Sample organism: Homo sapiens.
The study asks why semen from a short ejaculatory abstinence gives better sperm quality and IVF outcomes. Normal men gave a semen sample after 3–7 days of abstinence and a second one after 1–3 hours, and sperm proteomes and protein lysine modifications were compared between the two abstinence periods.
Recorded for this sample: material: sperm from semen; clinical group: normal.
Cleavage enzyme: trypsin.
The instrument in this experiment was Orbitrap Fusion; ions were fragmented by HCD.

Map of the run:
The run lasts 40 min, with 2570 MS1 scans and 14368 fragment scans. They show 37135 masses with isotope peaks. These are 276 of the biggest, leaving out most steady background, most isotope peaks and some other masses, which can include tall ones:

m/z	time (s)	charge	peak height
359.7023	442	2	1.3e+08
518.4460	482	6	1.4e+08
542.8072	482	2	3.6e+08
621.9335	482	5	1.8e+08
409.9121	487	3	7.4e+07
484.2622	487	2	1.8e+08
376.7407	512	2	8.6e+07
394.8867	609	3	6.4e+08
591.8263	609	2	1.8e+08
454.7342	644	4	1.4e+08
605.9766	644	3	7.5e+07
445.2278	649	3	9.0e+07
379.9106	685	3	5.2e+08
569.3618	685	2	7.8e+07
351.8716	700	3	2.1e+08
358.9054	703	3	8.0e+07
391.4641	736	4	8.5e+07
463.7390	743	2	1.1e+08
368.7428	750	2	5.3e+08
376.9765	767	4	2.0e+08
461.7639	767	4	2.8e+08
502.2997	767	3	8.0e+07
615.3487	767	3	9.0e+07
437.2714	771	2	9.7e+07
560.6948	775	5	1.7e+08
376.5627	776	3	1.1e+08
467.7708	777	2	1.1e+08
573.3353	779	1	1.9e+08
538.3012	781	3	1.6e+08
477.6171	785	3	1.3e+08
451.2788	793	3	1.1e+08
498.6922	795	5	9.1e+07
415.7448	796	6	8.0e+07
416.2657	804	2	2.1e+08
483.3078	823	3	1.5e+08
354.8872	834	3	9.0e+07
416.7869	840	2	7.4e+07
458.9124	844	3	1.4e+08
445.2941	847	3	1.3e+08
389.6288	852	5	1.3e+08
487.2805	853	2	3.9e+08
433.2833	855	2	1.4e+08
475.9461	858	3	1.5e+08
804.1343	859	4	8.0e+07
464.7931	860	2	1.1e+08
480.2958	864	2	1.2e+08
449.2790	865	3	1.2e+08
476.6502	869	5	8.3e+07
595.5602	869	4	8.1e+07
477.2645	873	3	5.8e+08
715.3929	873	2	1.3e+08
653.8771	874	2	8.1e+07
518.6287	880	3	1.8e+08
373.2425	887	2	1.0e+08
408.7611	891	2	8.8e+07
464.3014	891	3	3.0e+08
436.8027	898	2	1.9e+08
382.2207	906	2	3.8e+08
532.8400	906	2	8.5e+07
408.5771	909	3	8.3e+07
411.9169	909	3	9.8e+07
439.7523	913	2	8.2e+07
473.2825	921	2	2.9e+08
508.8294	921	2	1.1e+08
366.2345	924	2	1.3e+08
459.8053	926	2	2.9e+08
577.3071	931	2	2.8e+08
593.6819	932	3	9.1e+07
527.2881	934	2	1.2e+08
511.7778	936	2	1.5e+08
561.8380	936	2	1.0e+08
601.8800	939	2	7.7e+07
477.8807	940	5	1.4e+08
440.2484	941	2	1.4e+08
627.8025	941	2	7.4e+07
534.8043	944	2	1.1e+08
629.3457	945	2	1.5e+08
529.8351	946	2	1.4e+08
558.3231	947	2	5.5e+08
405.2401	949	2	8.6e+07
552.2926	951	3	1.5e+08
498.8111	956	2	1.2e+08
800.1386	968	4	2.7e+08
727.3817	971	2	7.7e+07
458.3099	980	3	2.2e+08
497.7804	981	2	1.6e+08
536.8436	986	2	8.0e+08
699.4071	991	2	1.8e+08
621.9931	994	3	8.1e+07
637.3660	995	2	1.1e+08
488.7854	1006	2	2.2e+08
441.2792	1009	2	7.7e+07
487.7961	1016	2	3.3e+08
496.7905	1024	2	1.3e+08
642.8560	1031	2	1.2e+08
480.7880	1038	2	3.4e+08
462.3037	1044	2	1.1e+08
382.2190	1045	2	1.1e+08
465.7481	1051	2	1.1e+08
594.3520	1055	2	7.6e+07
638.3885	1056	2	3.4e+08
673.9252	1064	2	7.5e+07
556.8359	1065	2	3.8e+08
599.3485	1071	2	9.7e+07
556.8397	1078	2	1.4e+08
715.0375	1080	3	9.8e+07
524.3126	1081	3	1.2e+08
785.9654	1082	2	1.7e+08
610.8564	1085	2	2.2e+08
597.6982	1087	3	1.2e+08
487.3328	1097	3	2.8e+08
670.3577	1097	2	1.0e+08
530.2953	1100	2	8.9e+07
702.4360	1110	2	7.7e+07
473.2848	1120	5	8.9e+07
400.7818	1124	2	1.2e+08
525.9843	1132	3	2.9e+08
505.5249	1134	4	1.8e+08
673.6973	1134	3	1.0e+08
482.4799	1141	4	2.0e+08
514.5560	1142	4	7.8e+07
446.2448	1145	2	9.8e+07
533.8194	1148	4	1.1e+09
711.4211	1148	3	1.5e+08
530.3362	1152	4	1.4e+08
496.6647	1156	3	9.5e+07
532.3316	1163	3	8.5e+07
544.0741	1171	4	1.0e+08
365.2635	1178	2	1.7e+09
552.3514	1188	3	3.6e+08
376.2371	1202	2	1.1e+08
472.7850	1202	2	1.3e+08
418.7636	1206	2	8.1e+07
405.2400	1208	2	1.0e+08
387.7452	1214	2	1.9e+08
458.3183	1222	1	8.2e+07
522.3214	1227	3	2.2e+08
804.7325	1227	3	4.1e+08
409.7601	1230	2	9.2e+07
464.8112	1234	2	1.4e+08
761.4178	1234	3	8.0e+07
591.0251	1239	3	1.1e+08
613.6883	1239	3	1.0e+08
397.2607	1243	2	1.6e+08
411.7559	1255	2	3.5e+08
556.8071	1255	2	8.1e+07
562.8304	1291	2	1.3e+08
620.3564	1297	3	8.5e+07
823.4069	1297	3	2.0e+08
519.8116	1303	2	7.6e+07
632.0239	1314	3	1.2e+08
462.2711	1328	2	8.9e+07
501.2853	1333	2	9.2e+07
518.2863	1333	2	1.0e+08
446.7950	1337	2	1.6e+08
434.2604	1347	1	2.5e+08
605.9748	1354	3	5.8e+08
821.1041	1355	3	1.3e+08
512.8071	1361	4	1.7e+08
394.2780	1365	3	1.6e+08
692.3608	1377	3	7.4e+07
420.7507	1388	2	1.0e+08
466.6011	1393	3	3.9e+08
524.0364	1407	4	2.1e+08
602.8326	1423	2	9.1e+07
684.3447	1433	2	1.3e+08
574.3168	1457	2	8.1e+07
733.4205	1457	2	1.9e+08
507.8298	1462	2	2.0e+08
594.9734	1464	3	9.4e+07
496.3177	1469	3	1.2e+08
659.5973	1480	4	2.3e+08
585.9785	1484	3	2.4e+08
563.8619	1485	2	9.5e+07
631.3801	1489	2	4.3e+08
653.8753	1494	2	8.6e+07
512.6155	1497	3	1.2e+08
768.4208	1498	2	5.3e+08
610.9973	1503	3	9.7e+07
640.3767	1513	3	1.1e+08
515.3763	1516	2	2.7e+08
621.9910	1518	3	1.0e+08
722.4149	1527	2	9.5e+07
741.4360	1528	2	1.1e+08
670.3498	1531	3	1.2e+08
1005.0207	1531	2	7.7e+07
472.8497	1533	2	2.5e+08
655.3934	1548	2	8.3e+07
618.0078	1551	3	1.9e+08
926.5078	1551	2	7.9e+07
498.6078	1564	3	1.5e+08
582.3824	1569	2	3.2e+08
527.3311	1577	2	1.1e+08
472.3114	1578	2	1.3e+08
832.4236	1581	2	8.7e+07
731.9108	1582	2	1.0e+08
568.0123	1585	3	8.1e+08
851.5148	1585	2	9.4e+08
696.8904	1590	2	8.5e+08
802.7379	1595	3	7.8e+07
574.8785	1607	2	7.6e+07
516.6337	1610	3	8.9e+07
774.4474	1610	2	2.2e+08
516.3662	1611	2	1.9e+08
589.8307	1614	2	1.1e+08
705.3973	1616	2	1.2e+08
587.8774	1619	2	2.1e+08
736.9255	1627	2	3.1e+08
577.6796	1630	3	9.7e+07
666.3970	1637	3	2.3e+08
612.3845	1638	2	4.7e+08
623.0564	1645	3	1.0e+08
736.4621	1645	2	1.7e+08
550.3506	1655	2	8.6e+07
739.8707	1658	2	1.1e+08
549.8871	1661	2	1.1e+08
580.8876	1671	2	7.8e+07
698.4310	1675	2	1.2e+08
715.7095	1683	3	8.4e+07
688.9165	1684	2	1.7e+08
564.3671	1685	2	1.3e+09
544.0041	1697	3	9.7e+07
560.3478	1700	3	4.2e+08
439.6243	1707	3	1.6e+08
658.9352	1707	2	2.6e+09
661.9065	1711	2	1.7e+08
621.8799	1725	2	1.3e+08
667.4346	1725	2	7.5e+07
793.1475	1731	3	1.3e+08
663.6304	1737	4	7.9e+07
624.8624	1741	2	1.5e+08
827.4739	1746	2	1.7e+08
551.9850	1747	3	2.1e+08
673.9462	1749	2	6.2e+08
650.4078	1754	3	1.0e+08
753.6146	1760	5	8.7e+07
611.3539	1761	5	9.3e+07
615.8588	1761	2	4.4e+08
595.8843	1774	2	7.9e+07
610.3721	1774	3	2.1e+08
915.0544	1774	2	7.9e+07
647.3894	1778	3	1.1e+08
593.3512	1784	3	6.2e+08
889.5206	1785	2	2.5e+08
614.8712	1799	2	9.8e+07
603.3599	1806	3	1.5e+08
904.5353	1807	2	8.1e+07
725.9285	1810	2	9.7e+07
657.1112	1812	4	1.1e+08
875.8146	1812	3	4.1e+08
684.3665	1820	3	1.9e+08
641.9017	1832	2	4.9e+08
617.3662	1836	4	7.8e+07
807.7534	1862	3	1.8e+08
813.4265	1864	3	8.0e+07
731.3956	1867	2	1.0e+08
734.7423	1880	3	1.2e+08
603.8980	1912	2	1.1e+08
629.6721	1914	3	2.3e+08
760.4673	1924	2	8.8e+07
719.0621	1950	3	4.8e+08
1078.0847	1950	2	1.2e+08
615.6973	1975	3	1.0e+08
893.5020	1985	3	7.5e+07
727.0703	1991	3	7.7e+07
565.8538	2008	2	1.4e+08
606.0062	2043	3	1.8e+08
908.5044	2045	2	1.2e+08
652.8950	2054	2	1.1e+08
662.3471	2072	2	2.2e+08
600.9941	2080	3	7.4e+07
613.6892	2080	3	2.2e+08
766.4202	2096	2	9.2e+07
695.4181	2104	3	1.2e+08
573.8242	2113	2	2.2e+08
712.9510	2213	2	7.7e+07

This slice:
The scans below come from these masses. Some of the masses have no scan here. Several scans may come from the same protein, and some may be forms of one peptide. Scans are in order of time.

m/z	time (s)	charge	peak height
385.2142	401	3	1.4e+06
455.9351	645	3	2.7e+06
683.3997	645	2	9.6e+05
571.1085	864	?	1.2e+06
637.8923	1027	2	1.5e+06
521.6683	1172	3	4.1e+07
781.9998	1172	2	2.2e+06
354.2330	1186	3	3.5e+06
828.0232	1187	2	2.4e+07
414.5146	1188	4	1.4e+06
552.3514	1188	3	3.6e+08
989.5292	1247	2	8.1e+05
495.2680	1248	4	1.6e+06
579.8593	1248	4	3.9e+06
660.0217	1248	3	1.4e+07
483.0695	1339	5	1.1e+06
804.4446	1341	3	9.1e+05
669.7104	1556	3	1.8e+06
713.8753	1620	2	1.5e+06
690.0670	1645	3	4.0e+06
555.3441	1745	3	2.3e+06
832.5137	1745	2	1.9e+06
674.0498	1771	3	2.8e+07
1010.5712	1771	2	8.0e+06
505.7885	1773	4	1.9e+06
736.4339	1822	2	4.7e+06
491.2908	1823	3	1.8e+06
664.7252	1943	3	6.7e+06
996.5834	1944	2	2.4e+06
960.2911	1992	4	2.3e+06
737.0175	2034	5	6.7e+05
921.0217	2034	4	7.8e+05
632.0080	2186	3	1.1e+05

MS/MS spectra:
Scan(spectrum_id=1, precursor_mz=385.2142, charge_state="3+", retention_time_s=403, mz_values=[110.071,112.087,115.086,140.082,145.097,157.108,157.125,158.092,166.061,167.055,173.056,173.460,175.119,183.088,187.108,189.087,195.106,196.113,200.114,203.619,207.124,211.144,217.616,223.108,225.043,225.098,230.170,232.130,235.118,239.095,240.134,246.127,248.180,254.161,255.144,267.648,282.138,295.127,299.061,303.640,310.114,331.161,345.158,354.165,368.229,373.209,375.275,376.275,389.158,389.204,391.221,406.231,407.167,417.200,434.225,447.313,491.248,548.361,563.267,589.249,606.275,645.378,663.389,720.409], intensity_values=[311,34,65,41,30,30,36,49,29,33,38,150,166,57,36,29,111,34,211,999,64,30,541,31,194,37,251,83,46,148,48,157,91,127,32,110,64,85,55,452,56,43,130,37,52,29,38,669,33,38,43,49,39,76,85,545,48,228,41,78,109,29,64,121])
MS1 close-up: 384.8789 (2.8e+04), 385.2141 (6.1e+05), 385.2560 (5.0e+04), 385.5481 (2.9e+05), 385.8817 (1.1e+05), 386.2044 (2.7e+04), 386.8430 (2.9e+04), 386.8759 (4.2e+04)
Annotated peaks: 112.087 [imm R-NH3], 157.108 [y1-H2O], 158.092 [y1-NH3], 175.119 [y1], 230.170 [cleaved tag], 491.248 [b2], 548.361 [y4], 606.275 [b3], 663.389 [y5]
First choice: [TMT6plex]-TC[Carbamidomethyl]DILFR
Assignment confidence: 25%
Alternatives: other (confidence 75%)
Source protein: Sphingosine 1-phosphate receptor 1 (S1PR1, P21453), if the peptide is right

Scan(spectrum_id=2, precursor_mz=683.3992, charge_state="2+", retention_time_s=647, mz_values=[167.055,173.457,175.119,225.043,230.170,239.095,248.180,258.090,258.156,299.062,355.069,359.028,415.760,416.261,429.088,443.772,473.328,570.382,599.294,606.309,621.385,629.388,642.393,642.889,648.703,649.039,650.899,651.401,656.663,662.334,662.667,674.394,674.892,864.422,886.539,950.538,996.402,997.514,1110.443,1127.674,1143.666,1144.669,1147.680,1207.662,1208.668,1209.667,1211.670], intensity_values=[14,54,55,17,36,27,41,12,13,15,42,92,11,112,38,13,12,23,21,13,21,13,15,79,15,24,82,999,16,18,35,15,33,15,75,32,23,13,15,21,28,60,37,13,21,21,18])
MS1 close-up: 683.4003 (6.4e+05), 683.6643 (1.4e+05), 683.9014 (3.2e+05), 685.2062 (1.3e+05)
Annotated peaks: 175.119 [y1], 230.170 [cleaved tag], 416.261 [y3], 651.401 [prec-CH4SO(2+)], 674.394 [prec-H2O(2+)], 674.892 [prec-NH3(2+)], 886.539 [b4-CH4SO], 950.538 [b4]
First choice: [TMT6plex]-M[Oxidation]K[TMT6plex]TDIQR
Assignment confidence: 85%
Alternatives: other (confidence 15%)
Source protein: ATP-dependent 6-phosphofructokinase, liver type (PFKL, P17858)

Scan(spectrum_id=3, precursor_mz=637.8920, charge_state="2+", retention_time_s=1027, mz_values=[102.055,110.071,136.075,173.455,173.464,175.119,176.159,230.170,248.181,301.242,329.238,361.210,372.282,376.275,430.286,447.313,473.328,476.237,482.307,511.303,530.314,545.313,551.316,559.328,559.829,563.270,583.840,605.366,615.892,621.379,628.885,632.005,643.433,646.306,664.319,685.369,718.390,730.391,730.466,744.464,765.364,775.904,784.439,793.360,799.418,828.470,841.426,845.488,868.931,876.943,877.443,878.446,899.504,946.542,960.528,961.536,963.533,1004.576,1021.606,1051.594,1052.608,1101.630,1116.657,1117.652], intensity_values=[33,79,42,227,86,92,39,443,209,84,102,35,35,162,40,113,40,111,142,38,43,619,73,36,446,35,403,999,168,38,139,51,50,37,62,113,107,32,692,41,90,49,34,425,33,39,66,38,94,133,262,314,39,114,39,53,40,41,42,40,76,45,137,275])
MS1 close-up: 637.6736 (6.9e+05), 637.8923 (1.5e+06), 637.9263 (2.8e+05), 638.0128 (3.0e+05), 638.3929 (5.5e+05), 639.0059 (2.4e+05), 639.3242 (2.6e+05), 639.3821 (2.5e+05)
Annotated peaks: 230.170 [cleaved tag], 301.242 [a1], 329.238 [b1], 376.275 [y1], 430.286 [b2], 447.313 [y2], 545.313 [b3], 628.885 [prec-H2O(2+)], 730.466 [y5], 828.470 [b6], 845.488 [y6], 899.504 [b7], 946.542 [y7]
First choice: [TMT6plex]-VTDPSVAK[TMT6plex]
Assignment confidence: 99%
Alternatives: n/a
Source protein: Protein O-GlcNAcase (OGA, O60502)

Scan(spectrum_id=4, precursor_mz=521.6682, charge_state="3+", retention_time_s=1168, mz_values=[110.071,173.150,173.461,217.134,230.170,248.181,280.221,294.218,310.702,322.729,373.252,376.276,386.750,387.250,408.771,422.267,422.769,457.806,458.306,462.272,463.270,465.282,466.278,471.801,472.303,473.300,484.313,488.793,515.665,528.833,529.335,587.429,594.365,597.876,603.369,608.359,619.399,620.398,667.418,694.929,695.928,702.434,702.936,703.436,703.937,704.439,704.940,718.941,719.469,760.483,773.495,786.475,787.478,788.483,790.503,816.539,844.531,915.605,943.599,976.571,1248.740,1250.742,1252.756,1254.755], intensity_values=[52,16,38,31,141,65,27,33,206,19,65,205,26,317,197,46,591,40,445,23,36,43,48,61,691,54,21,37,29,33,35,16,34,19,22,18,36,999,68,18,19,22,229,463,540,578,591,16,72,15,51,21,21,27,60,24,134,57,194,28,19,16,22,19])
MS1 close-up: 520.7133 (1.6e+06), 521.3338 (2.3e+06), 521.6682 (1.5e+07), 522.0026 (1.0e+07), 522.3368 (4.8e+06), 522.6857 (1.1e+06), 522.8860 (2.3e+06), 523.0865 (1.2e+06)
Annotated peaks: 230.170 [cleaved tag], 294.218 [b1(2+)], 310.702 [y3(2+)], 322.729 [b2(2+)], 376.276 [y1], 387.250 [b3(2+)], 422.769 [b4(2+)], 472.303 [b5(2+)], 515.665 [prec-H2O(3+)], 587.429 [b1], 594.365 [b7(2+)], 603.369 [y3-NH3], 620.398 [y3], 702.434 [y4-NH3], 719.469 [y4], 773.495 [b3], 790.503 [y5], 816.539 [a4], 844.531 [b4], 915.605 [a5], 943.599 [b5], 976.571 [y7]
First choice: [TMT6plex]-K[TMT6plex]GEAVPFK[TMT6plex]
Assignment confidence: 99%
Alternatives: n/a
Source protein: Plasma membrane calcium-transporting ATPase 4 (ATP2B4, P23634)

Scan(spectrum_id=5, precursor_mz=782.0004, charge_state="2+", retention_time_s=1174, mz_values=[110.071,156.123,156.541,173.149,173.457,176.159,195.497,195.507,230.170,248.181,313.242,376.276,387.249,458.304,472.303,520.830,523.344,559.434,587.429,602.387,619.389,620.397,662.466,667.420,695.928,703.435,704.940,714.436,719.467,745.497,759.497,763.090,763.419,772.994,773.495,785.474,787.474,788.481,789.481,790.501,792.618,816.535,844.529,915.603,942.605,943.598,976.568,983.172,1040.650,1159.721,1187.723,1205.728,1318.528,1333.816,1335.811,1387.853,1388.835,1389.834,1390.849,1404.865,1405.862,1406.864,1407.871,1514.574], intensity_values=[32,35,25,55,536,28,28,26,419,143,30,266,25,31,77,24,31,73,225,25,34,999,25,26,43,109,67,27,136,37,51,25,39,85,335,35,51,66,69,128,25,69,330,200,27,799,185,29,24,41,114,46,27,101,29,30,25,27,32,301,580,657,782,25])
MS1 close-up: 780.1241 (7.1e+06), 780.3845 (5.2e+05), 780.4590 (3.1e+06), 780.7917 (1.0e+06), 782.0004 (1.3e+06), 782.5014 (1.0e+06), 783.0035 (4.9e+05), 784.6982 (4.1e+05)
The same neutral mass as scan 4, in a different charge state and at about the same time. Recurring here: that scan's b4, b5, b5(2+), y1, y3, y4, y5 and y7.
Annotated peaks: 230.170 [cleaved tag], 376.276 [y1], 472.303 [b5(2+)], 520.830 [b6(2+)], 523.344 [y2], 559.434 [a1], 587.429 [b1], 602.387 [y3-H2O], 620.397 [y3], 719.467 [y4], 745.497 [a3], 772.994 [prec-H2O(2+)], 773.495 [b3], 790.501 [y5], 816.535 [a4], 844.529 [b4], 915.603 [a5], 943.598 [b5], 976.568 [y7], 1040.650 [b6], 1159.721 [a7], 1187.723 [b7]
First choice: [TMT6plex]-K[TMT6plex]GEAVPFK[TMT6plex]
Assignment confidence: 99%
Alternatives: n/a
Source protein: Plasma membrane calcium-transporting ATPase 4 (ATP2B4, P23634)

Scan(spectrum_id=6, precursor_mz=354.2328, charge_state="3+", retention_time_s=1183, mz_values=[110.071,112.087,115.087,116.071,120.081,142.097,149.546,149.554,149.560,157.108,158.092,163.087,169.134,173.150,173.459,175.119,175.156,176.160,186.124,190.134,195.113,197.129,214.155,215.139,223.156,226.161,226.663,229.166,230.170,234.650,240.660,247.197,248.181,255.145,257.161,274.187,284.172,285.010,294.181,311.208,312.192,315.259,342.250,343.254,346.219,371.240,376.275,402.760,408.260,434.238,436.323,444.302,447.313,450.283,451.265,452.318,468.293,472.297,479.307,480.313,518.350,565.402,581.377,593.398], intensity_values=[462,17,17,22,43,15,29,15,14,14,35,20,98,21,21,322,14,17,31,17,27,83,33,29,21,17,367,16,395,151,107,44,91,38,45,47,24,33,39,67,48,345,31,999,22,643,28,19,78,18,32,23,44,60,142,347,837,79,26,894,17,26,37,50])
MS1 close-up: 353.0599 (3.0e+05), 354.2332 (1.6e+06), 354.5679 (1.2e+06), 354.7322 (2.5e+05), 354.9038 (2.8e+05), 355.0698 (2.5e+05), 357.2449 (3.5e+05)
Annotated peaks: 110.071 [imm H], 112.087 [imm R-NH3], 157.108 [y1-H2O], 158.092 [y1-NH3], 169.134 [internal PV-CO], 175.119 [y1], 186.124 [y3(2+)], 195.113 [internal PP], 197.129 [internal PV], 230.170 [cleaved tag], 234.650 [y4(2+)], 240.660 [b2(2+)], 257.161 [y2-NH3], 274.187 [y2], 294.181 [internal PPV], 315.259 [a1], 343.254 [b1], 371.240 [y3], 450.283 [y4-H2O], 451.265 [y4-NH3], 452.318 [a2], 468.293 [y4], 480.313 [b2], 565.402 [a3], 581.377 [y5], 593.398 [b3]
First choice: [TMT6plex]-LHLPPVR
Assignment confidence: 95%
Alternatives: n/a
Source protein: Alpha-2-macroglobulin receptor-associated protein (LRPAP1, P30533)

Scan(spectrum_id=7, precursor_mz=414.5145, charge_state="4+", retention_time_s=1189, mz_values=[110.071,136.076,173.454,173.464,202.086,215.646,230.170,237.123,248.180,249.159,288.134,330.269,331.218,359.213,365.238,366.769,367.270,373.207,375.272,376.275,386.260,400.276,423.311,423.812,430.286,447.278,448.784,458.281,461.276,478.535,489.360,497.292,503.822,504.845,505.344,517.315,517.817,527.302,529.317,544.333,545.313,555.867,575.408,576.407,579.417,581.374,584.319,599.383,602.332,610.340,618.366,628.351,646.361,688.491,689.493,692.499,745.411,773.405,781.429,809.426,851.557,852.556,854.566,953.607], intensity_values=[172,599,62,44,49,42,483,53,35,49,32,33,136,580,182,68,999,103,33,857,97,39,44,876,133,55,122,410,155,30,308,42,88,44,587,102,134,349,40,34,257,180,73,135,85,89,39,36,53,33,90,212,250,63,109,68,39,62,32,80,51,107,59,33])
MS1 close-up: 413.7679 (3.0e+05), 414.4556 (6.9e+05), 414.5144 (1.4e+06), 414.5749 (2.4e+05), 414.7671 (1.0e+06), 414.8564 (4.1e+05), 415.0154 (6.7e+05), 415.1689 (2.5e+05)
Annotated peaks: 136.076 [imm Y], 230.170 [cleaved tag], 331.218 [a1], 359.213 [b1], 367.270 [y2(2+)], 376.275 [y1], 423.812 [y3(2+)], 430.286 [a2], 458.281 [b2], 505.344 [y4(2+)], 517.315 [a3], 527.302 [b3-H2O], 545.313 [b3], 555.867 [y5(2+)], 599.383 [y6(2+)], 618.366 [a4], 628.351 [b4-H2O], 646.361 [b4], 781.429 [a5], 809.426 [b5]
First choice: [TMT6plex]-EVSTYIK[TMT6plex]K[TMT6plex]
Assignment confidence: 99%
Alternatives: n/a
Source protein: Elongation factor 1-alpha 1 (EEF1A1, P68104) (or a close relative)

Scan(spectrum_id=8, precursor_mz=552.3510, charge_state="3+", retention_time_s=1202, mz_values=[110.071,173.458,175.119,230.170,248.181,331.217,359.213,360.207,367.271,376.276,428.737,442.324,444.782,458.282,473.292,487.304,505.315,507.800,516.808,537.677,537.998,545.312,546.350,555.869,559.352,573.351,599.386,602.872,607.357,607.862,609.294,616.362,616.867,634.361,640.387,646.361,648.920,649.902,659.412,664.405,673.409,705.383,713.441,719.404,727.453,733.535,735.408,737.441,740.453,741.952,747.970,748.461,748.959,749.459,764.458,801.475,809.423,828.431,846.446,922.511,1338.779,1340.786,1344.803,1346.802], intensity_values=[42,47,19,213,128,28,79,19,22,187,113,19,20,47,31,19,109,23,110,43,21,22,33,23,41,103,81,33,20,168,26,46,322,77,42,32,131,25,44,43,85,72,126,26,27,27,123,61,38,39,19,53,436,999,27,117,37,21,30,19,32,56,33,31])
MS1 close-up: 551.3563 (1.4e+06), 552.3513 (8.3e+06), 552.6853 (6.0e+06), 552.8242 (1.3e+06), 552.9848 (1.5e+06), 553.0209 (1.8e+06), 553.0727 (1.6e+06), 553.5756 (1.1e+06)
Same neutral mass as scan 7, at another charge and at about the same time. Shared peaks include that scan's b2, b3, b4, b5, y1, y2(2+), y5(2+) and y6(2+).
Annotated peaks: 230.170 [cleaved tag], 331.217 [a1], 359.213 [b1], 367.271 [y2(2+)], 376.276 [y1], 458.282 [b2], 545.312 [b3], 546.350 [prec-H2O(3+)], 555.869 [y5(2+)], 599.386 [y6(2+)], 640.387 [b7(2+)], 646.361 [b4], 648.920 [y7(2+)], 733.535 [y2], 809.423 [b5], 922.511 [b6]
First choice: [TMT6plex]-EVSTYIK[TMT6plex]K[TMT6plex]
Assignment confidence: 99%
Alternatives: n/a
Source protein: Elongation factor 1-alpha 1 (EEF1A1, P68104) (or a close relative)

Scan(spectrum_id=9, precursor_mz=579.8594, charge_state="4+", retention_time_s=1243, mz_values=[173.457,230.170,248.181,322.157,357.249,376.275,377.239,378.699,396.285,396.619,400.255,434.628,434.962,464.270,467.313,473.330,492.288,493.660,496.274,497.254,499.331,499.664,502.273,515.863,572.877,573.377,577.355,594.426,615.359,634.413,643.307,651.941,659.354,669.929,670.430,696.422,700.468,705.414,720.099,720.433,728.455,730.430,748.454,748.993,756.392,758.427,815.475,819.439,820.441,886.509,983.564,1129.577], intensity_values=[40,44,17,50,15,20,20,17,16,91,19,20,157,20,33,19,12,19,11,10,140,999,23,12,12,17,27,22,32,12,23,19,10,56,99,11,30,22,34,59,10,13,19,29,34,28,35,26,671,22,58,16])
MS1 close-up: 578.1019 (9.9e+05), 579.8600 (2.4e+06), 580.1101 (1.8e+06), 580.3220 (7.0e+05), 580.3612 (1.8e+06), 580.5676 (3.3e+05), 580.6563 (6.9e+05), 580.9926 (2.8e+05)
Annotated peaks: 230.170 [cleaved tag], 376.275 [y1], 377.239 [b1], 396.619 [y4(3+)], 434.962 [y5(3+)], 464.270 [b2], 467.313 [y6(3+)], 473.330 [y2], 499.664 [y7(3+)], 577.355 [b3], 594.426 [y4(2+)], 651.941 [y5(2+)], 700.468 [y6(2+)], 705.414 [b4], 748.993 [y7(2+)], 820.441 [b5], 1129.577 [b8]
First choice: [TMT6plex]-FSLQDPPN[Deamidated]K[TMT6plex]K[TMT6plex]PK[TMT6plex]
Assignment confidence: 99%
Alternatives: n/a
Source protein: UDP-glucose 6-dehydrogenase (UGDH, O60701)

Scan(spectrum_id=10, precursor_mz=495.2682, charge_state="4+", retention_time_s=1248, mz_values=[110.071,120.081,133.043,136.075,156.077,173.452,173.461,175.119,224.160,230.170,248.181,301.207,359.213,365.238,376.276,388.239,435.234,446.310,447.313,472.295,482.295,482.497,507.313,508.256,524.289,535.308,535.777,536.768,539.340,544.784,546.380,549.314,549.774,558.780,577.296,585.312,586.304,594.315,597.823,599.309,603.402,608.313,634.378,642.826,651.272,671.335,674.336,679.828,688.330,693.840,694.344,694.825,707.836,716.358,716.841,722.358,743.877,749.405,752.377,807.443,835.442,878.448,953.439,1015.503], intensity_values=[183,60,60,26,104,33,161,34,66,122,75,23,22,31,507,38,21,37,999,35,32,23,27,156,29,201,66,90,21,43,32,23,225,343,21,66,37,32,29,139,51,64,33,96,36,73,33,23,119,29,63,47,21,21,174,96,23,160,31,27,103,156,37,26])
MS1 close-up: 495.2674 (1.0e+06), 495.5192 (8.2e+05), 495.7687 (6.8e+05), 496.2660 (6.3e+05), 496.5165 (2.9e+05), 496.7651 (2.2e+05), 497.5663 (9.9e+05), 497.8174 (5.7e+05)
Annotated peaks: 110.071 [imm H], 120.081 [imm F], 133.043 [imm C(cam)], 224.160 [y2(2+)], 230.170 [cleaved tag], 301.207 [b1], 376.276 [y1], 388.239 [b2], 447.313 [y2], 507.313 [a3], 508.256 [b7(2+)], 535.308 [b3], 546.380 [y3], 549.774 [b8-H2O(2+)], 558.780 [b8(2+)], 599.309 [b9-H2O(2+)], 603.402 [y4], 608.313 [b9(2+)], 634.378 [b4], 688.330 [b10(2+)], 707.836 [b11-H2O(2+)], 716.841 [b11(2+)], 749.405 [b5], 878.448 [b6], 1015.503 [b7]
First choice: [TMT6plex]-ASFVDEHTVC[Carbamidomethyl]GVAK[TMT6plex]
Assignment confidence: 99%
Alternatives: n/a
Source protein: Thioredoxin reductase 2, mitochondrial (TXNRD2, Q9NNW7)

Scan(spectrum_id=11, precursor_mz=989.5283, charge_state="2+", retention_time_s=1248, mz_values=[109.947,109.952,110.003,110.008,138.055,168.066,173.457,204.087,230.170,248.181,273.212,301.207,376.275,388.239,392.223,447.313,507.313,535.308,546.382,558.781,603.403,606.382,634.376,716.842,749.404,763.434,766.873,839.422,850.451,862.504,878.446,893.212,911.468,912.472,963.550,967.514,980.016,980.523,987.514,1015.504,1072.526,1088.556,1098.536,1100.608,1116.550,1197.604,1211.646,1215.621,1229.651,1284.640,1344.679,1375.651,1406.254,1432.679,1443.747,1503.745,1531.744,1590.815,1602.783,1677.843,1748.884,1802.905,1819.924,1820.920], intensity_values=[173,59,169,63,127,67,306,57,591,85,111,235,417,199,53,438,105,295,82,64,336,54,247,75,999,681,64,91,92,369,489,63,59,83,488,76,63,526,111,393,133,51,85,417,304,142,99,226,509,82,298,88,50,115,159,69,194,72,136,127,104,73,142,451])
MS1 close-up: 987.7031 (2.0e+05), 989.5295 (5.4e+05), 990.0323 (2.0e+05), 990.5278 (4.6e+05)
The same neutral mass as scan 10, at another charge and at about the same time. Shared peaks include scan 10's b6, b7, b8(2+), b11(2+), y1, y2, y3 and y4.
Annotated peaks: 230.170 [cleaved tag], 273.212 [a1], 301.207 [b1], 376.275 [y1], 388.239 [b2], 447.313 [y2], 507.313 [a3], 535.308 [b3], 546.382 [y3], 558.781 [b8(2+)], 603.403 [y4], 606.382 [a4], 634.376 [b4], 716.842 [b11(2+)], 749.404 [b5], 763.434 [y5], 839.422 [y13(2+)], 850.451 [a6], 862.504 [y6], 878.446 [b6], 963.550 [y7], 980.523 [prec-H2O(2+)], 987.514 [a7], 1015.504 [b7], 1088.556 [a8], 1098.536 [b8-H2O], 1100.608 [y8], 1116.550 [b8], 1197.604 [b9-H2O], 1211.646 [y9-H2O], 1215.621 [b9], 1229.651 [y9], 1344.679 [y10], 1375.651 [b10], 1432.679 [b11], 1443.747 [y11], 1503.745 [a12], 1531.744 [b12], 1590.815 [y12], 1602.783 [b13], 1677.843 [y13]
First choice: [TMT6plex]-ASFVDEHTVC[Carbamidomethyl]GVAK[TMT6plex]
Assignment confidence: 99%
Alternatives: n/a
Source protein: Thioredoxin reductase 2, mitochondrial (TXNRD2, Q9NNW7)

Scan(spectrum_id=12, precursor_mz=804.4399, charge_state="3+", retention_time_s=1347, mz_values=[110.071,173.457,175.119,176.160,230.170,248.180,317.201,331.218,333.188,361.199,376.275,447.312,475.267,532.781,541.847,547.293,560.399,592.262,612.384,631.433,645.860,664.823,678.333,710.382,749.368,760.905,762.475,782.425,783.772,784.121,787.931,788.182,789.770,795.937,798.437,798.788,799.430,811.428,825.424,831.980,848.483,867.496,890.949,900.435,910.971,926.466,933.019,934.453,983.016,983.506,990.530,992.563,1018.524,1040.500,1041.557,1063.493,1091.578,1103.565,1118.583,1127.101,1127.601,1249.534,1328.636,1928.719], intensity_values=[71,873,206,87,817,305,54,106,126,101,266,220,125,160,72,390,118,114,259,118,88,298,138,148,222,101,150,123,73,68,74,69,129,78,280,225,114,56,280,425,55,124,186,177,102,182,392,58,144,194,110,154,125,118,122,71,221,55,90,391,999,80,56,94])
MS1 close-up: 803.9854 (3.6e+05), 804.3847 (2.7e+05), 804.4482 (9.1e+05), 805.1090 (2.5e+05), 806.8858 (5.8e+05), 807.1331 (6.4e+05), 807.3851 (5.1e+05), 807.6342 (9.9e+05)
Annotated peaks: 230.170 [cleaved tag], 331.218 [b1], 376.275 [y1], 447.312 [y2], 547.293 [b3], 560.399 [y3], 631.433 [y4], 645.860 [b8(2+)], 678.333 [b4], 710.382 [b9(2+)], 749.368 [b5], 760.905 [b10(2+)], 762.475 [y5], 798.437 [prec-H2O(3+)], 825.424 [b11(2+)], 831.980 [y11(2+)], 867.496 [y12(2+)], 890.949 [b12(2+)], 926.466 [b13(2+)], 933.019 [y13(2+)], 983.016 [b14(2+)], 990.530 [y14(2+)], 992.563 [y7], 1018.524 [b15(2+)]
First choice: [TMT6plex]-TTDMAPSK[TMT6plex]ETEMALAK[TMT6plex]
Assignment confidence: 90%
Alternatives: n/a
Source protein: Microtubule-associated protein 4 (MAP4, P27816)

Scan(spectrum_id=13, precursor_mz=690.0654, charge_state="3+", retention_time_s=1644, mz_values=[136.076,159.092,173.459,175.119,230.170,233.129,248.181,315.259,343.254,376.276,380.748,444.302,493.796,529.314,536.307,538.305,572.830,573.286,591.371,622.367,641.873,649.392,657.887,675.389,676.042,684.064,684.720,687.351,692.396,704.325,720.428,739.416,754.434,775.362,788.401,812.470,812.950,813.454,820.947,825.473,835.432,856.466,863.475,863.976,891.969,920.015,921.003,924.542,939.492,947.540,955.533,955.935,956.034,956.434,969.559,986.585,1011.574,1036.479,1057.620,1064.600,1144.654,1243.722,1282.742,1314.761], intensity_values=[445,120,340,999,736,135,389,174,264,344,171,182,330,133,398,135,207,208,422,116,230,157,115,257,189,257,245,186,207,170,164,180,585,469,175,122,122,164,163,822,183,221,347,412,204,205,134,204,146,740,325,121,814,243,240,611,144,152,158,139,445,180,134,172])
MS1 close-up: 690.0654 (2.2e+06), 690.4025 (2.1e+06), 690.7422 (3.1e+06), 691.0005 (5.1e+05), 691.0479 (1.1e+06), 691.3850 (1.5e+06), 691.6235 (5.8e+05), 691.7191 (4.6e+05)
Annotated peaks: 136.076 [imm Y], 175.119 [y1], 230.170 [cleaved tag], 315.259 [a1], 343.254 [b1], 380.748 [y4(2+)], 444.302 [b2], 493.796 [y6(2+)], 529.314 [y7(2+)], 572.830 [y8(2+)], 591.371 [b3], 622.367 [y9(2+)], 657.887 [y10(2+)], 684.064 [prec-H2O(3+)], 739.416 [y11(2+)], 754.434 [b4], 812.470 [internal PEK[TMT6plex]LD], 812.950 [y12(2+)], 813.454 [y12(2+) isotope], 825.473 [b5], 863.475 [y13(2+)], 863.976 [y13(2+) isotope], 924.542 [b6], 947.540 [b13(2+)], 969.559 [y6-NH3], 986.585 [y6], 1011.574 [b7], 1057.620 [y7], 1064.600 [b8-H2O], 1144.654 [y8], 1243.722 [y9], 1314.761 [y10]
First choice: [TMT6plex]-LTFYAVSAPEK[TMT6plex]LDR
Assignment confidence: 99%
Alternatives: n/a
Source protein: Protein EFR3 homolog A (EFR3A, Q14156)

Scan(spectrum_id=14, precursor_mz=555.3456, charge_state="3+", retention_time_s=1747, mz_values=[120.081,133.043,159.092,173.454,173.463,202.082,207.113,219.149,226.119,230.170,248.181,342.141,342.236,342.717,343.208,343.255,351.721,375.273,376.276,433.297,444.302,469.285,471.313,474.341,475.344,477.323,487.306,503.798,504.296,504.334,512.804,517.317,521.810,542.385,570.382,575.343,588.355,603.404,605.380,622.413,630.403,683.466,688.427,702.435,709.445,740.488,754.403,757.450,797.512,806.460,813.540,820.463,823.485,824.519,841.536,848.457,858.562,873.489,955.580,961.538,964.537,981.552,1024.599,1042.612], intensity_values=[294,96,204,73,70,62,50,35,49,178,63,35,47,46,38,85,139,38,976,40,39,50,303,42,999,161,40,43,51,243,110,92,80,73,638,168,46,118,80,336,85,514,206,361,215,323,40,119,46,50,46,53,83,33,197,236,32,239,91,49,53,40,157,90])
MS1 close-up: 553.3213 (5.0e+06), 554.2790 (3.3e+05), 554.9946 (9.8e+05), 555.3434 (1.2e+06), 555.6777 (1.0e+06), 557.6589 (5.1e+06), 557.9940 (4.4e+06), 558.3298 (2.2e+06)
Annotated peaks: 120.081 [imm F], 202.082 [internal NS], 230.170 [cleaved tag], 343.255 [b1], 376.276 [y1], 471.313 [b2], 475.344 [y2], 542.385 [a3], 570.382 [b3], 588.355 [y9-H2O(2+)], 605.380 [y3-NH3], 622.413 [y3], 683.466 [b4], 709.445 [y4], 740.488 [b5], 806.460 [y5-NH3], 813.540 [a6], 823.485 [y5], 841.536 [b6], 955.580 [b7], 964.537 [y7-NH3], 981.552 [y7], 1024.599 [b8-H2O], 1042.612 [b8]
First choice: [TMT6plex]-LQVLGTNSFVK[TMT6plex]
Assignment confidence: 99%
Alternatives: n/a
Source protein: Protein EFR3 homolog A (EFR3A, Q14156)

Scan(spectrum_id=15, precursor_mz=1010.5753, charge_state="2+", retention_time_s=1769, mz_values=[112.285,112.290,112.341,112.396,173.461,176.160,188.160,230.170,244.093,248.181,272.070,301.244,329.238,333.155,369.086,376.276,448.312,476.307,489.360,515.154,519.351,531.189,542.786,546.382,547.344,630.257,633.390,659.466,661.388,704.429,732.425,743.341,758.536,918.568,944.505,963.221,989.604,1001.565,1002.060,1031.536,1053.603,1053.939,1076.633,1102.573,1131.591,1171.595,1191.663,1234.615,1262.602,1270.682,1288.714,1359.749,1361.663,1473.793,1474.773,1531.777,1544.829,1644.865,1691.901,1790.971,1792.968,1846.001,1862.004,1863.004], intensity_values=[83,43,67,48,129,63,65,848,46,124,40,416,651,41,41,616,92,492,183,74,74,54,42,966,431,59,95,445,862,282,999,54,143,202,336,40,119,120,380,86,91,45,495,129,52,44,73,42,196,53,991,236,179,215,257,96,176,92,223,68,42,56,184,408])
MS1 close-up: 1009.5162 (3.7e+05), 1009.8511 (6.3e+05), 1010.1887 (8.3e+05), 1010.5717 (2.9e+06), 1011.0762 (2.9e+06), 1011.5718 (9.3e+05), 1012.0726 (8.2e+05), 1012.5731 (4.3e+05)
Annotated peaks: 230.170 [cleaved tag], 301.244 [a1], 329.238 [b1], 333.155 [internal FAN], 376.276 [y1], 448.312 [a2], 476.307 [b2], 489.360 [y2], 519.351 [a3], 531.189 [internal PDSAC[Carbamidomethyl]], 546.382 [y3], 547.344 [b3], 630.257 [internal PDSAC[Carbamidomethyl]V], 633.390 [a4], 659.466 [y4], 661.388 [b4], 704.429 [a5], 732.425 [b5], 758.536 [y5], 918.568 [y6], 944.505 [b7], 989.604 [y7], 1001.565 [prec-H2O(2+)], 1002.060 [prec-NH3(2+)], 1031.536 [b8], 1076.633 [y8], 1102.573 [b9], 1191.663 [y9], 1234.615 [a10], 1262.602 [b10], 1288.714 [y10], 1359.749 [y11], 1361.663 [b11], 1473.793 [y12], 1531.777 [b13], 1544.829 [y13], 1644.865 [b14], 1691.901 [y14]
First choice: [TMT6plex]-VFANAPDSAC[Carbamidomethyl]VIGLK[TMT6plex]
Assignment confidence: 99%
Alternatives: n/a
Source protein: ATP-dependent 6-phosphofructokinase, liver type (PFKL, P17858)

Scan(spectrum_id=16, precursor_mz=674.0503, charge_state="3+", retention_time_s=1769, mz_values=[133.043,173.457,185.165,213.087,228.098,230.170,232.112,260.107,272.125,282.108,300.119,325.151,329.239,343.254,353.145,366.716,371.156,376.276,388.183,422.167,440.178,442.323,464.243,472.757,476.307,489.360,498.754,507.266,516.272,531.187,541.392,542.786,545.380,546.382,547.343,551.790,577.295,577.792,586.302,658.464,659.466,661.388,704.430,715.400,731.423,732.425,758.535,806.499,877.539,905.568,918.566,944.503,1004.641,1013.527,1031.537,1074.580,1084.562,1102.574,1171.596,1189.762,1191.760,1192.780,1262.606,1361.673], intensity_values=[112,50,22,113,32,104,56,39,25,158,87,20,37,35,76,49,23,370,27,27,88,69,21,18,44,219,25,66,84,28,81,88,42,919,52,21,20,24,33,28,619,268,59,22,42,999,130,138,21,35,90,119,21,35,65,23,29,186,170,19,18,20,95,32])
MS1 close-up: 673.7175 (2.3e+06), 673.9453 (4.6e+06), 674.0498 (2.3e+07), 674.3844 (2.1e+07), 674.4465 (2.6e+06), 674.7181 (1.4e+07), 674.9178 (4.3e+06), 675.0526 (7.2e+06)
The same neutral mass as scan 15, in a different charge state and at about the same time. Shared peaks include that scan's b10, b11, y1, y2, y3, y4, y5 and y6.
Annotated peaks: 133.043 [imm C(cam)], 213.087 [internal PD], 230.170 [cleaved tag], 232.112 [internal C[Carbamidomethyl]V-CO], 260.107 [internal C[Carbamidomethyl]V], 282.108 [internal PDS-H2O], 300.119 [internal PDS], 329.239 [b1], 371.156 [internal APDS], 376.276 [y1], 476.307 [b2], 489.360 [y2], 531.187 [internal PDSAC[Carbamidomethyl]], 546.382 [y3], 547.343 [b3], 659.466 [y4], 661.388 [b4], 704.430 [a5], 715.400 [b5-NH3], 732.425 [b5], 758.535 [y5], 918.566 [y6], 944.503 [b7], 1013.527 [b8-H2O], 1031.537 [b8], 1074.580 [a9], 1084.562 [b9-H2O], 1102.574 [b9], 1262.606 [b10], 1361.673 [b11]
First choice: [TMT6plex]-VFANAPDSAC[Carbamidomethyl]VIGLK[TMT6plex]
Assignment confidence: 99%
Alternatives: n/a
Source protein: ATP-dependent 6-phosphofructokinase, liver type (PFKL, P17858)
Probable co-eluting peptide: [TMT6plex]-LVVPYGLK[TMT6plex] (2+), giving 442.323 [b2], 541.392 [b3], 806.499 [y5], 905.568 [y6], 1004.641 [y7]

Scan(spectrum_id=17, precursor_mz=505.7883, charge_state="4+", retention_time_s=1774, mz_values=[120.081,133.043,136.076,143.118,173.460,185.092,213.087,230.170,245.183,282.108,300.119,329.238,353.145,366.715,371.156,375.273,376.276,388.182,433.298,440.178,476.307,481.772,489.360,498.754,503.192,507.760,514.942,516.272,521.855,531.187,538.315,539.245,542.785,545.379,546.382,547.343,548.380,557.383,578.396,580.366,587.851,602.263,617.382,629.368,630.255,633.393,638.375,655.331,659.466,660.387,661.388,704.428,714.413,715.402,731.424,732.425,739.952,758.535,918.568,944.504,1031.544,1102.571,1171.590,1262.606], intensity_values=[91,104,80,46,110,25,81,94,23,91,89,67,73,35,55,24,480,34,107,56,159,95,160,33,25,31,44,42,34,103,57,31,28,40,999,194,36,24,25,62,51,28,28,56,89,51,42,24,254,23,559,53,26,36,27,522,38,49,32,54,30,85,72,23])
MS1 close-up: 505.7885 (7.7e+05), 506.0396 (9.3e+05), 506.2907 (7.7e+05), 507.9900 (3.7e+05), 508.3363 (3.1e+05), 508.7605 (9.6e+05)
The same neutral mass as scan 16, in a different charge state and at about the same time. The peaks in common include scan 16's b9, b10, y1, y2, y3, y4, y5 and y6.
Annotated peaks: 120.081 [imm F], 133.043 [imm C(cam)], 185.092 [internal PD-CO], 213.087 [internal PD], 230.170 [cleaved tag], 245.183 [y2(2+)], 282.108 [internal PDS-H2O], 300.119 [internal PDS], 329.238 [b1], 371.156 [internal APDS], 376.276 [y1], 476.307 [b2], 489.360 [y2], 531.187 [internal PDSAC[Carbamidomethyl]], 546.382 [y3], 547.343 [b3], 630.255 [internal PDSAC[Carbamidomethyl]V], 633.393 [a4], 659.466 [y4], 661.388 [b4], 704.428 [a5], 714.413 [b5-H2O], 715.402 [b5-NH3], 732.425 [b5], 758.535 [y5], 918.568 [y6], 944.504 [b7], 1031.544 [b8], 1102.571 [b9], 1262.606 [b10]
First choice: [TMT6plex]-VFANAPDSAC[Carbamidomethyl]VIGLK[TMT6plex]
Assignment confidence: 99%
Alternatives: n/a
Source protein: ATP-dependent 6-phosphofructokinase, liver type (PFKL, P17858)

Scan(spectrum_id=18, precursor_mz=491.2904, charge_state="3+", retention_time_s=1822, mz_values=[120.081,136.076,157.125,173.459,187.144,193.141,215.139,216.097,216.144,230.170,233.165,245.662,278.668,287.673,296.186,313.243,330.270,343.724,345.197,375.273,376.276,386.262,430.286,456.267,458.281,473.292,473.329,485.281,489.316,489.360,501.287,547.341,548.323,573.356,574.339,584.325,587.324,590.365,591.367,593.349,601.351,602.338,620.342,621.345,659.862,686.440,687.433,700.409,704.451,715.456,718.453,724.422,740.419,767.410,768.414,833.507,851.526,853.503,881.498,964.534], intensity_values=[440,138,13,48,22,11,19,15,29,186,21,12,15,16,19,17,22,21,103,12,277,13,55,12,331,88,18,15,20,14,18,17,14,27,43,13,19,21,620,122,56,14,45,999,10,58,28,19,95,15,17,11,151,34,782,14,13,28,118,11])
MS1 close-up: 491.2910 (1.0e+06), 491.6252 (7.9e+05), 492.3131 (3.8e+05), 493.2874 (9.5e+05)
Annotated peaks: 120.081 [imm F], 136.076 [imm Y], 187.144 [internal LT-CO], 215.139 [internal LT], 216.097 [internal TN], 230.170 [cleaved tag], 245.662 [y2(2+)], 287.673 [y3-NH3(2+)], 296.186 [y3(2+)], 343.724 [y4-H2O(2+)], 345.197 [b1], 376.276 [y1], 430.286 [a2], 458.281 [b2], 473.292 [y2-NH3], 573.356 [y3-H2O], 574.339 [y3-NH3], 591.367 [y3], 593.349 [a3], 621.345 [b3], 686.440 [y4-H2O], 704.451 [y4], 740.419 [a4], 768.414 [b4], 833.507 [y5-H2O], 851.526 [y5], 853.503 [a5], 881.498 [b5], 964.534 [b6-H2O]
First choice: [TMT6plex]-DLYFLTNK[TMT6plex]
Assignment confidence: 99%
Alternatives: n/a
Source protein: Protein EFR3 homolog A (EFR3A, Q14156)

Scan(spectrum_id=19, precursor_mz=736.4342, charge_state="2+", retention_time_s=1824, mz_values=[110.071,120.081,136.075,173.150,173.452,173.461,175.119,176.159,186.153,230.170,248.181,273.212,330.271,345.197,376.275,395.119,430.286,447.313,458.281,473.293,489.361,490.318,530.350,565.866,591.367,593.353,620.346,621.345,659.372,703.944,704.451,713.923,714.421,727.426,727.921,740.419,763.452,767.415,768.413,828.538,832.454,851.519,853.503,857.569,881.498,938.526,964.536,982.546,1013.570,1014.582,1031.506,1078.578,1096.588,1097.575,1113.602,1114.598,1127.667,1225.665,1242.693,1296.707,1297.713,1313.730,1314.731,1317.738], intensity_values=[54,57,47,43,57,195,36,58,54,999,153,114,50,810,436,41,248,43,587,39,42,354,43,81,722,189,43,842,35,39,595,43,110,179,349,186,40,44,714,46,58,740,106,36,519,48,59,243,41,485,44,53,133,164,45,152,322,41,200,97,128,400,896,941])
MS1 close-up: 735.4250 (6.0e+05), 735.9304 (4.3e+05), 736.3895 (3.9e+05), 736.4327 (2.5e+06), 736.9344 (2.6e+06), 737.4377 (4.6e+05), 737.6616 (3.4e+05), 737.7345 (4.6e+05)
Same neutral mass as scan 18, at another charge and at about the same time. Shared peaks include that scan's b2, b3, b4, b5, y1, y3, y4 and y5.
Annotated peaks: 120.081 [imm F], 136.075 [imm Y], 230.170 [cleaved tag], 345.197 [b1], 376.275 [y1], 430.286 [a2], 458.281 [b2], 473.293 [y2-NH3], 490.318 [y2], 591.367 [y3], 593.353 [a3], 621.345 [b3], 704.451 [y4], 727.426 [prec-H2O(2+)], 727.921 [prec-NH3(2+)], 740.419 [a4], 768.413 [b4], 851.519 [y5], 853.503 [a5], 881.498 [b5], 964.536 [b6-H2O], 982.546 [b6], 1014.582 [y6], 1078.578 [b7-H2O], 1096.588 [b7], 1127.667 [y7]
First choice: [TMT6plex]-DLYFLTNK[TMT6plex]
Assignment confidence: 99%
Alternatives: n/a
Source protein: Protein EFR3 homolog A (EFR3A, Q14156)

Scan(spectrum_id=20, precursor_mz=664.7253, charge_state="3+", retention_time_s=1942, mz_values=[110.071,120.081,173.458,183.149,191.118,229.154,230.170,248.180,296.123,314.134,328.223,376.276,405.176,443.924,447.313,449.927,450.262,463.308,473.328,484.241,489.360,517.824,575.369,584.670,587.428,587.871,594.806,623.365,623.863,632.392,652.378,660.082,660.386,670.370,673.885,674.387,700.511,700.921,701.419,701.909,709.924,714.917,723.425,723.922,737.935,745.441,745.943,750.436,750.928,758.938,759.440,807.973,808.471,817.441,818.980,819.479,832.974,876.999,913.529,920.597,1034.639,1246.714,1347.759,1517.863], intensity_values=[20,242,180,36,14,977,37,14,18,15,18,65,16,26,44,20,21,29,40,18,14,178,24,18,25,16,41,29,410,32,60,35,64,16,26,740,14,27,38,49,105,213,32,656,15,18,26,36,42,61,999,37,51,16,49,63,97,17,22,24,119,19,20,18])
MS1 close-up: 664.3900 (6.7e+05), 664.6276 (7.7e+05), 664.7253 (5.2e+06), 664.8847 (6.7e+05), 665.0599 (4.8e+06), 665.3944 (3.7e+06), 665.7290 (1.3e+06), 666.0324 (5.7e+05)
Annotated peaks: 120.081 [imm F], 229.154 [y2], 230.170 [cleaved tag], 296.123 [internal PDT-H2O], 314.134 [internal PDT], 328.223 [y3], 484.241 [internal PDTVA], 517.824 [b5(2+)], 587.428 [b1], 623.863 [b7(2+)], 674.387 [b8(2+)], 700.511 [b2], 714.917 [b9-H2O(2+)], 723.922 [b9(2+)], 750.436 [b10-H2O(2+)], 750.928 [b10-NH3(2+)], 759.440 [b10(2+)], 832.974 [b11(2+)], 920.597 [b4], 1034.639 [b5], 1246.714 [b7], 1347.759 [b8], 1517.863 [b10]
First choice: [TMT6plex]-K[TMT6plex]IGYNPDTVAFVPI
Assignment confidence: 99%
Alternatives: n/a
Source protein: Elongation factor 1-alpha 1 (EEF1A1, P68104) (or a close relative)

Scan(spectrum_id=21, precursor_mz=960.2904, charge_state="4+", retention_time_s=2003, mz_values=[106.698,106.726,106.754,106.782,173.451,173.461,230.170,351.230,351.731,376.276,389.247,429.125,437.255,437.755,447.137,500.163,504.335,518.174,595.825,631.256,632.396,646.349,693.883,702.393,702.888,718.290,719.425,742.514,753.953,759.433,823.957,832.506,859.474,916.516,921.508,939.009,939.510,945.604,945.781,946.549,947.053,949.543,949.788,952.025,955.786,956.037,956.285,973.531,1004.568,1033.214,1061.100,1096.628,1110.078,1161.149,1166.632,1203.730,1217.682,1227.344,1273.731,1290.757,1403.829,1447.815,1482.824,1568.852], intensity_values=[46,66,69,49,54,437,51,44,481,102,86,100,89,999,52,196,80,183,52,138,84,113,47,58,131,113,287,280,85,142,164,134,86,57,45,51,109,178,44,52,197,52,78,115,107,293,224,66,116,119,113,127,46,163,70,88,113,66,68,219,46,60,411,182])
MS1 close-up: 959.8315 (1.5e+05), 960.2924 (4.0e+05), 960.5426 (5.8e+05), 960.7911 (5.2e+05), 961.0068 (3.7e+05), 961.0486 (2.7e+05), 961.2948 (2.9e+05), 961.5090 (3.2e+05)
Annotated peaks: 230.170 [cleaved tag], 351.731 [b2(2+)], 437.755 [b4(2+)], 595.825 [b8(2+)], 646.349 [b9(2+)], 693.883 [b10-H2O(2+)], 702.888 [b10(2+)], 742.514 [y4], 753.953 [y11(2+)], 759.433 [b11(2+)], 823.957 [b12(2+)], 859.474 [b13(2+)], 947.053 [y14(2+)], 955.786 [prec-H2O(4+)], 956.037 [prec-NH3(4+)], 956.285 [prec-NH3(4+) isotope], 973.531 [b15(2+)], 1004.568 [y15(2+)], 1061.100 [y16(2+)], 1096.628 [y17(2+)], 1110.078 [b17(2+)], 1161.149 [y18(2+)], 1166.632 [b18(2+)], 1217.682 [y19(2+)], 1482.824 [y25(2+)], 1568.852 [y27(2+)]
First choice: [TMT6plex]-K[TMT6plex]DGN[Deamidated]ASGTTLLEALDC[Carbamidomethyl]ILPPTRPTDK[TMT6plex]PLR
Assignment confidence: 90%
Alternatives: n/a
Source protein: Elongation factor 1-alpha 1 (EEF1A1, P68104) (or a close relative)

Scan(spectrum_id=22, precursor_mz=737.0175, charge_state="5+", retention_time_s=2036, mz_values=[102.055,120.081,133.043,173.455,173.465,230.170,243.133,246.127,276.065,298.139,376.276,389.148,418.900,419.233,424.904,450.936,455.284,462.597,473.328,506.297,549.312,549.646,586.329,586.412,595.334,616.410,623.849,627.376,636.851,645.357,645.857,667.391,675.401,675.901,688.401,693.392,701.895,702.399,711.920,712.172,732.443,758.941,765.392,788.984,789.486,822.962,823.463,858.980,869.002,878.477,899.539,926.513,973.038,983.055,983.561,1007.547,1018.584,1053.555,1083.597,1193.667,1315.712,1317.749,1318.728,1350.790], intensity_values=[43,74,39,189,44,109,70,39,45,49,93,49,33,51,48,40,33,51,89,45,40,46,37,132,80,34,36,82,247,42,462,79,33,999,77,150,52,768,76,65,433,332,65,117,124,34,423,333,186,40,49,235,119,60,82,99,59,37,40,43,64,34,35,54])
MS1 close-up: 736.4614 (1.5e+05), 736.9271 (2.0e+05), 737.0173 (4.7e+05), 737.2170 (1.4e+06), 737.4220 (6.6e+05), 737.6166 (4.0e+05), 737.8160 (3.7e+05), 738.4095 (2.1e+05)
Annotated peaks: 102.055 [imm E], 133.043 [imm C(cam)], 230.170 [cleaved tag], 243.133 [internal LE], 276.065 [internal DC[Carbamidomethyl]], 389.148 [internal LDC[Carbamidomethyl]], 450.936 [y10(3+)], 549.312 [internal PPTRP], 586.329 [b8-H2O(2+)], 586.412 [y3], 595.334 [b8(2+)], 627.376 [y9(2+)], 636.851 [b9-H2O(2+)], 645.857 [b9(2+)], 667.391 [y10-NH3(2+)], 675.901 [y10(2+)], 693.392 [b10-H2O(2+)], 702.399 [b10(2+)], 732.443 [y11(2+)], 758.941 [b11(2+)], 788.984 [y12(2+)], 789.486 [y12(2+) isotope], 823.463 [b12(2+)], 858.980 [b13(2+)], 869.002 [y13(2+)], 899.539 [y6], 926.513 [y14(2+)], 973.038 [b15(2+)], 983.055 [y15(2+)], 983.561 [y15(2+) isotope], 1018.584 [y16(2+)], 1350.790 [y10]
First choice: [TMT6plex]-K[TMT6plex]DGNASGTTLLEALDC[Carbamidomethyl]ILPPTRPTDK[TMT6plex]PL
Assignment confidence: 99%
Alternatives: n/a
Source protein: Elongation factor 1-alpha 1 (EEF1A1, P68104) (or a close relative)

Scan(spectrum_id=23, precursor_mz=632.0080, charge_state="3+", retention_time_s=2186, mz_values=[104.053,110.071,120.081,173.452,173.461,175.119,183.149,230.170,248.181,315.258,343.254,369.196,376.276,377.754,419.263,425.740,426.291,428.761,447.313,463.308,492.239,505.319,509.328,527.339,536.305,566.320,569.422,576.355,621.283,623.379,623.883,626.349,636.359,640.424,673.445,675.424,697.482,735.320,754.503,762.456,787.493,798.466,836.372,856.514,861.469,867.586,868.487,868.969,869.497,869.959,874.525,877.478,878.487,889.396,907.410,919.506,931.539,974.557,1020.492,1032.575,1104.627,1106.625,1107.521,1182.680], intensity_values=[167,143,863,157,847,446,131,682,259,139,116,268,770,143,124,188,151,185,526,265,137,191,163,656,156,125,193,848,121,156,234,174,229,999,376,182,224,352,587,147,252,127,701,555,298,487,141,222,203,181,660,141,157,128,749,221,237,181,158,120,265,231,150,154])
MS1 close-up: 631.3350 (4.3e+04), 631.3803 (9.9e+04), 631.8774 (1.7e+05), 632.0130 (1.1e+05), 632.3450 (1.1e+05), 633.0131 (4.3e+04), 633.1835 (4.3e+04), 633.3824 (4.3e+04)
Annotated peaks: nothing assigned
First choice: no reliable match

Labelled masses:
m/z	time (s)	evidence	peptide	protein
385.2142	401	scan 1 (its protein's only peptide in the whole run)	[TMT6plex]-TC[Carbamidomethyl]DILFR (only a guess)	S1PR1, if the peptide is right (rests on one peptide)
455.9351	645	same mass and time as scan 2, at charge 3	[TMT6plex]-M[Oxidation]K[TMT6plex]TDIQR	PFKL
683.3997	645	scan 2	[TMT6plex]-M[Oxidation]K[TMT6plex]TDIQR	PFKL
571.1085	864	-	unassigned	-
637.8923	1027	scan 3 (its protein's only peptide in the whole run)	[TMT6plex]-VTDPSVAK[TMT6plex]	OGA (rests on one peptide)
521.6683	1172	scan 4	[TMT6plex]-K[TMT6plex]GEAVPFK[TMT6plex]	ATP2B4
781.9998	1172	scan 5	[TMT6plex]-K[TMT6plex]GEAVPFK[TMT6plex]	ATP2B4
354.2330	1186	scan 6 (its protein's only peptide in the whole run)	[TMT6plex]-LHLPPVR	LRPAP1 (rests on one peptide)
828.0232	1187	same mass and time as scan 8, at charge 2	[TMT6plex]-EVSTYIK[TMT6plex]K[TMT6plex]	EEF1A1 (or a close relative)
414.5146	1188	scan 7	[TMT6plex]-EVSTYIK[TMT6plex]K[TMT6plex]	EEF1A1 (or a close relative)
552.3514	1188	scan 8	[TMT6plex]-EVSTYIK[TMT6plex]K[TMT6plex]	EEF1A1 (or a close relative)
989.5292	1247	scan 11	[TMT6plex]-ASFVDEHTVC[Carbamidomethyl]GVAK[TMT6plex]	TXNRD2
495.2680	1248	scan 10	[TMT6plex]-ASFVDEHTVC[Carbamidomethyl]GVAK[TMT6plex]	TXNRD2
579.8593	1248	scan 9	[TMT6plex]-FSLQDPPN[Deamidated]K[TMT6plex]K[TMT6plex]PK[TMT6plex]	UGDH
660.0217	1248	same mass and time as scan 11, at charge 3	[TMT6plex]-ASFVDEHTVC[Carbamidomethyl]GVAK[TMT6plex]	TXNRD2
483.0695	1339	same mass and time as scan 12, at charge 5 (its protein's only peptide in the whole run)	[TMT6plex]-TTDMAPSK[TMT6plex]ETEMALAK[TMT6plex]	MAP4 (rests on one peptide)
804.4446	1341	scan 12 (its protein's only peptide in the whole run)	[TMT6plex]-TTDMAPSK[TMT6plex]ETEMALAK[TMT6plex]	MAP4 (rests on one peptide)
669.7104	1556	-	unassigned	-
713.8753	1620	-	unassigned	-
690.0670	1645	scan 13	[TMT6plex]-LTFYAVSAPEK[TMT6plex]LDR	EFR3A
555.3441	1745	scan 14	[TMT6plex]-LQVLGTNSFVK[TMT6plex]	EFR3A
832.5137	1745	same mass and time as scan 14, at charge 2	[TMT6plex]-LQVLGTNSFVK[TMT6plex]	EFR3A
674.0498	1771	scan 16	[TMT6plex]-VFANAPDSAC[Carbamidomethyl]VIGLK[TMT6plex]	PFKL
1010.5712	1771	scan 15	[TMT6plex]-VFANAPDSAC[Carbamidomethyl]VIGLK[TMT6plex]	PFKL
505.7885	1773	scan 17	[TMT6plex]-VFANAPDSAC[Carbamidomethyl]VIGLK[TMT6plex]	PFKL
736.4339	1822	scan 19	[TMT6plex]-DLYFLTNK[TMT6plex]	EFR3A
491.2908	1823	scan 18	[TMT6plex]-DLYFLTNK[TMT6plex]	EFR3A
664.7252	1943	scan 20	[TMT6plex]-K[TMT6plex]IGYNPDTVAFVPI	EEF1A1 (or a close relative)
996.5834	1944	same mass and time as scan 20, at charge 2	[TMT6plex]-K[TMT6plex]IGYNPDTVAFVPI	EEF1A1 (or a close relative)
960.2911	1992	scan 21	[TMT6plex]-K[TMT6plex]DGN[Deamidated]ASGTTLLEALDC[Carbamidomethyl]ILPPTRPTDK[TMT6plex]PLR	EEF1A1 (or a close relative)
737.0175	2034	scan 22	[TMT6plex]-K[TMT6plex]DGNASGTTLLEALDC[Carbamidomethyl]ILPPTRPTDK[TMT6plex]PL	EEF1A1 (or a close relative)
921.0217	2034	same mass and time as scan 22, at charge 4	[TMT6plex]-K[TMT6plex]DGNASGTTLLEALDC[Carbamidomethyl]ILPPTRPTDK[TMT6plex]PL	EEF1A1 (or a close relative)
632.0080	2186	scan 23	unassigned	-

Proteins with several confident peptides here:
- Scans 2, 15, 16 and 17: 2 peptides of ATP-dependent 6-phosphofructokinase, liver type (PFKL, P17858). These scans cover residues 615-621 and 699-713 of its 780 residues.
- Scans 7, 8, 20, 21 and 22: 4 peptides of Elongation factor 1-alpha 1 (EEF1A1, P68104). These scans cover residues 173-193 and 219-247 of its 462 residues. Each could also come from a close relative.
- Scans 13, 14, 18 and 19: 3 peptides of Protein EFR3 homolog A (EFR3A, Q14156). These scans cover residues 40-53, 115-125 and 657-664 of its 821 residues.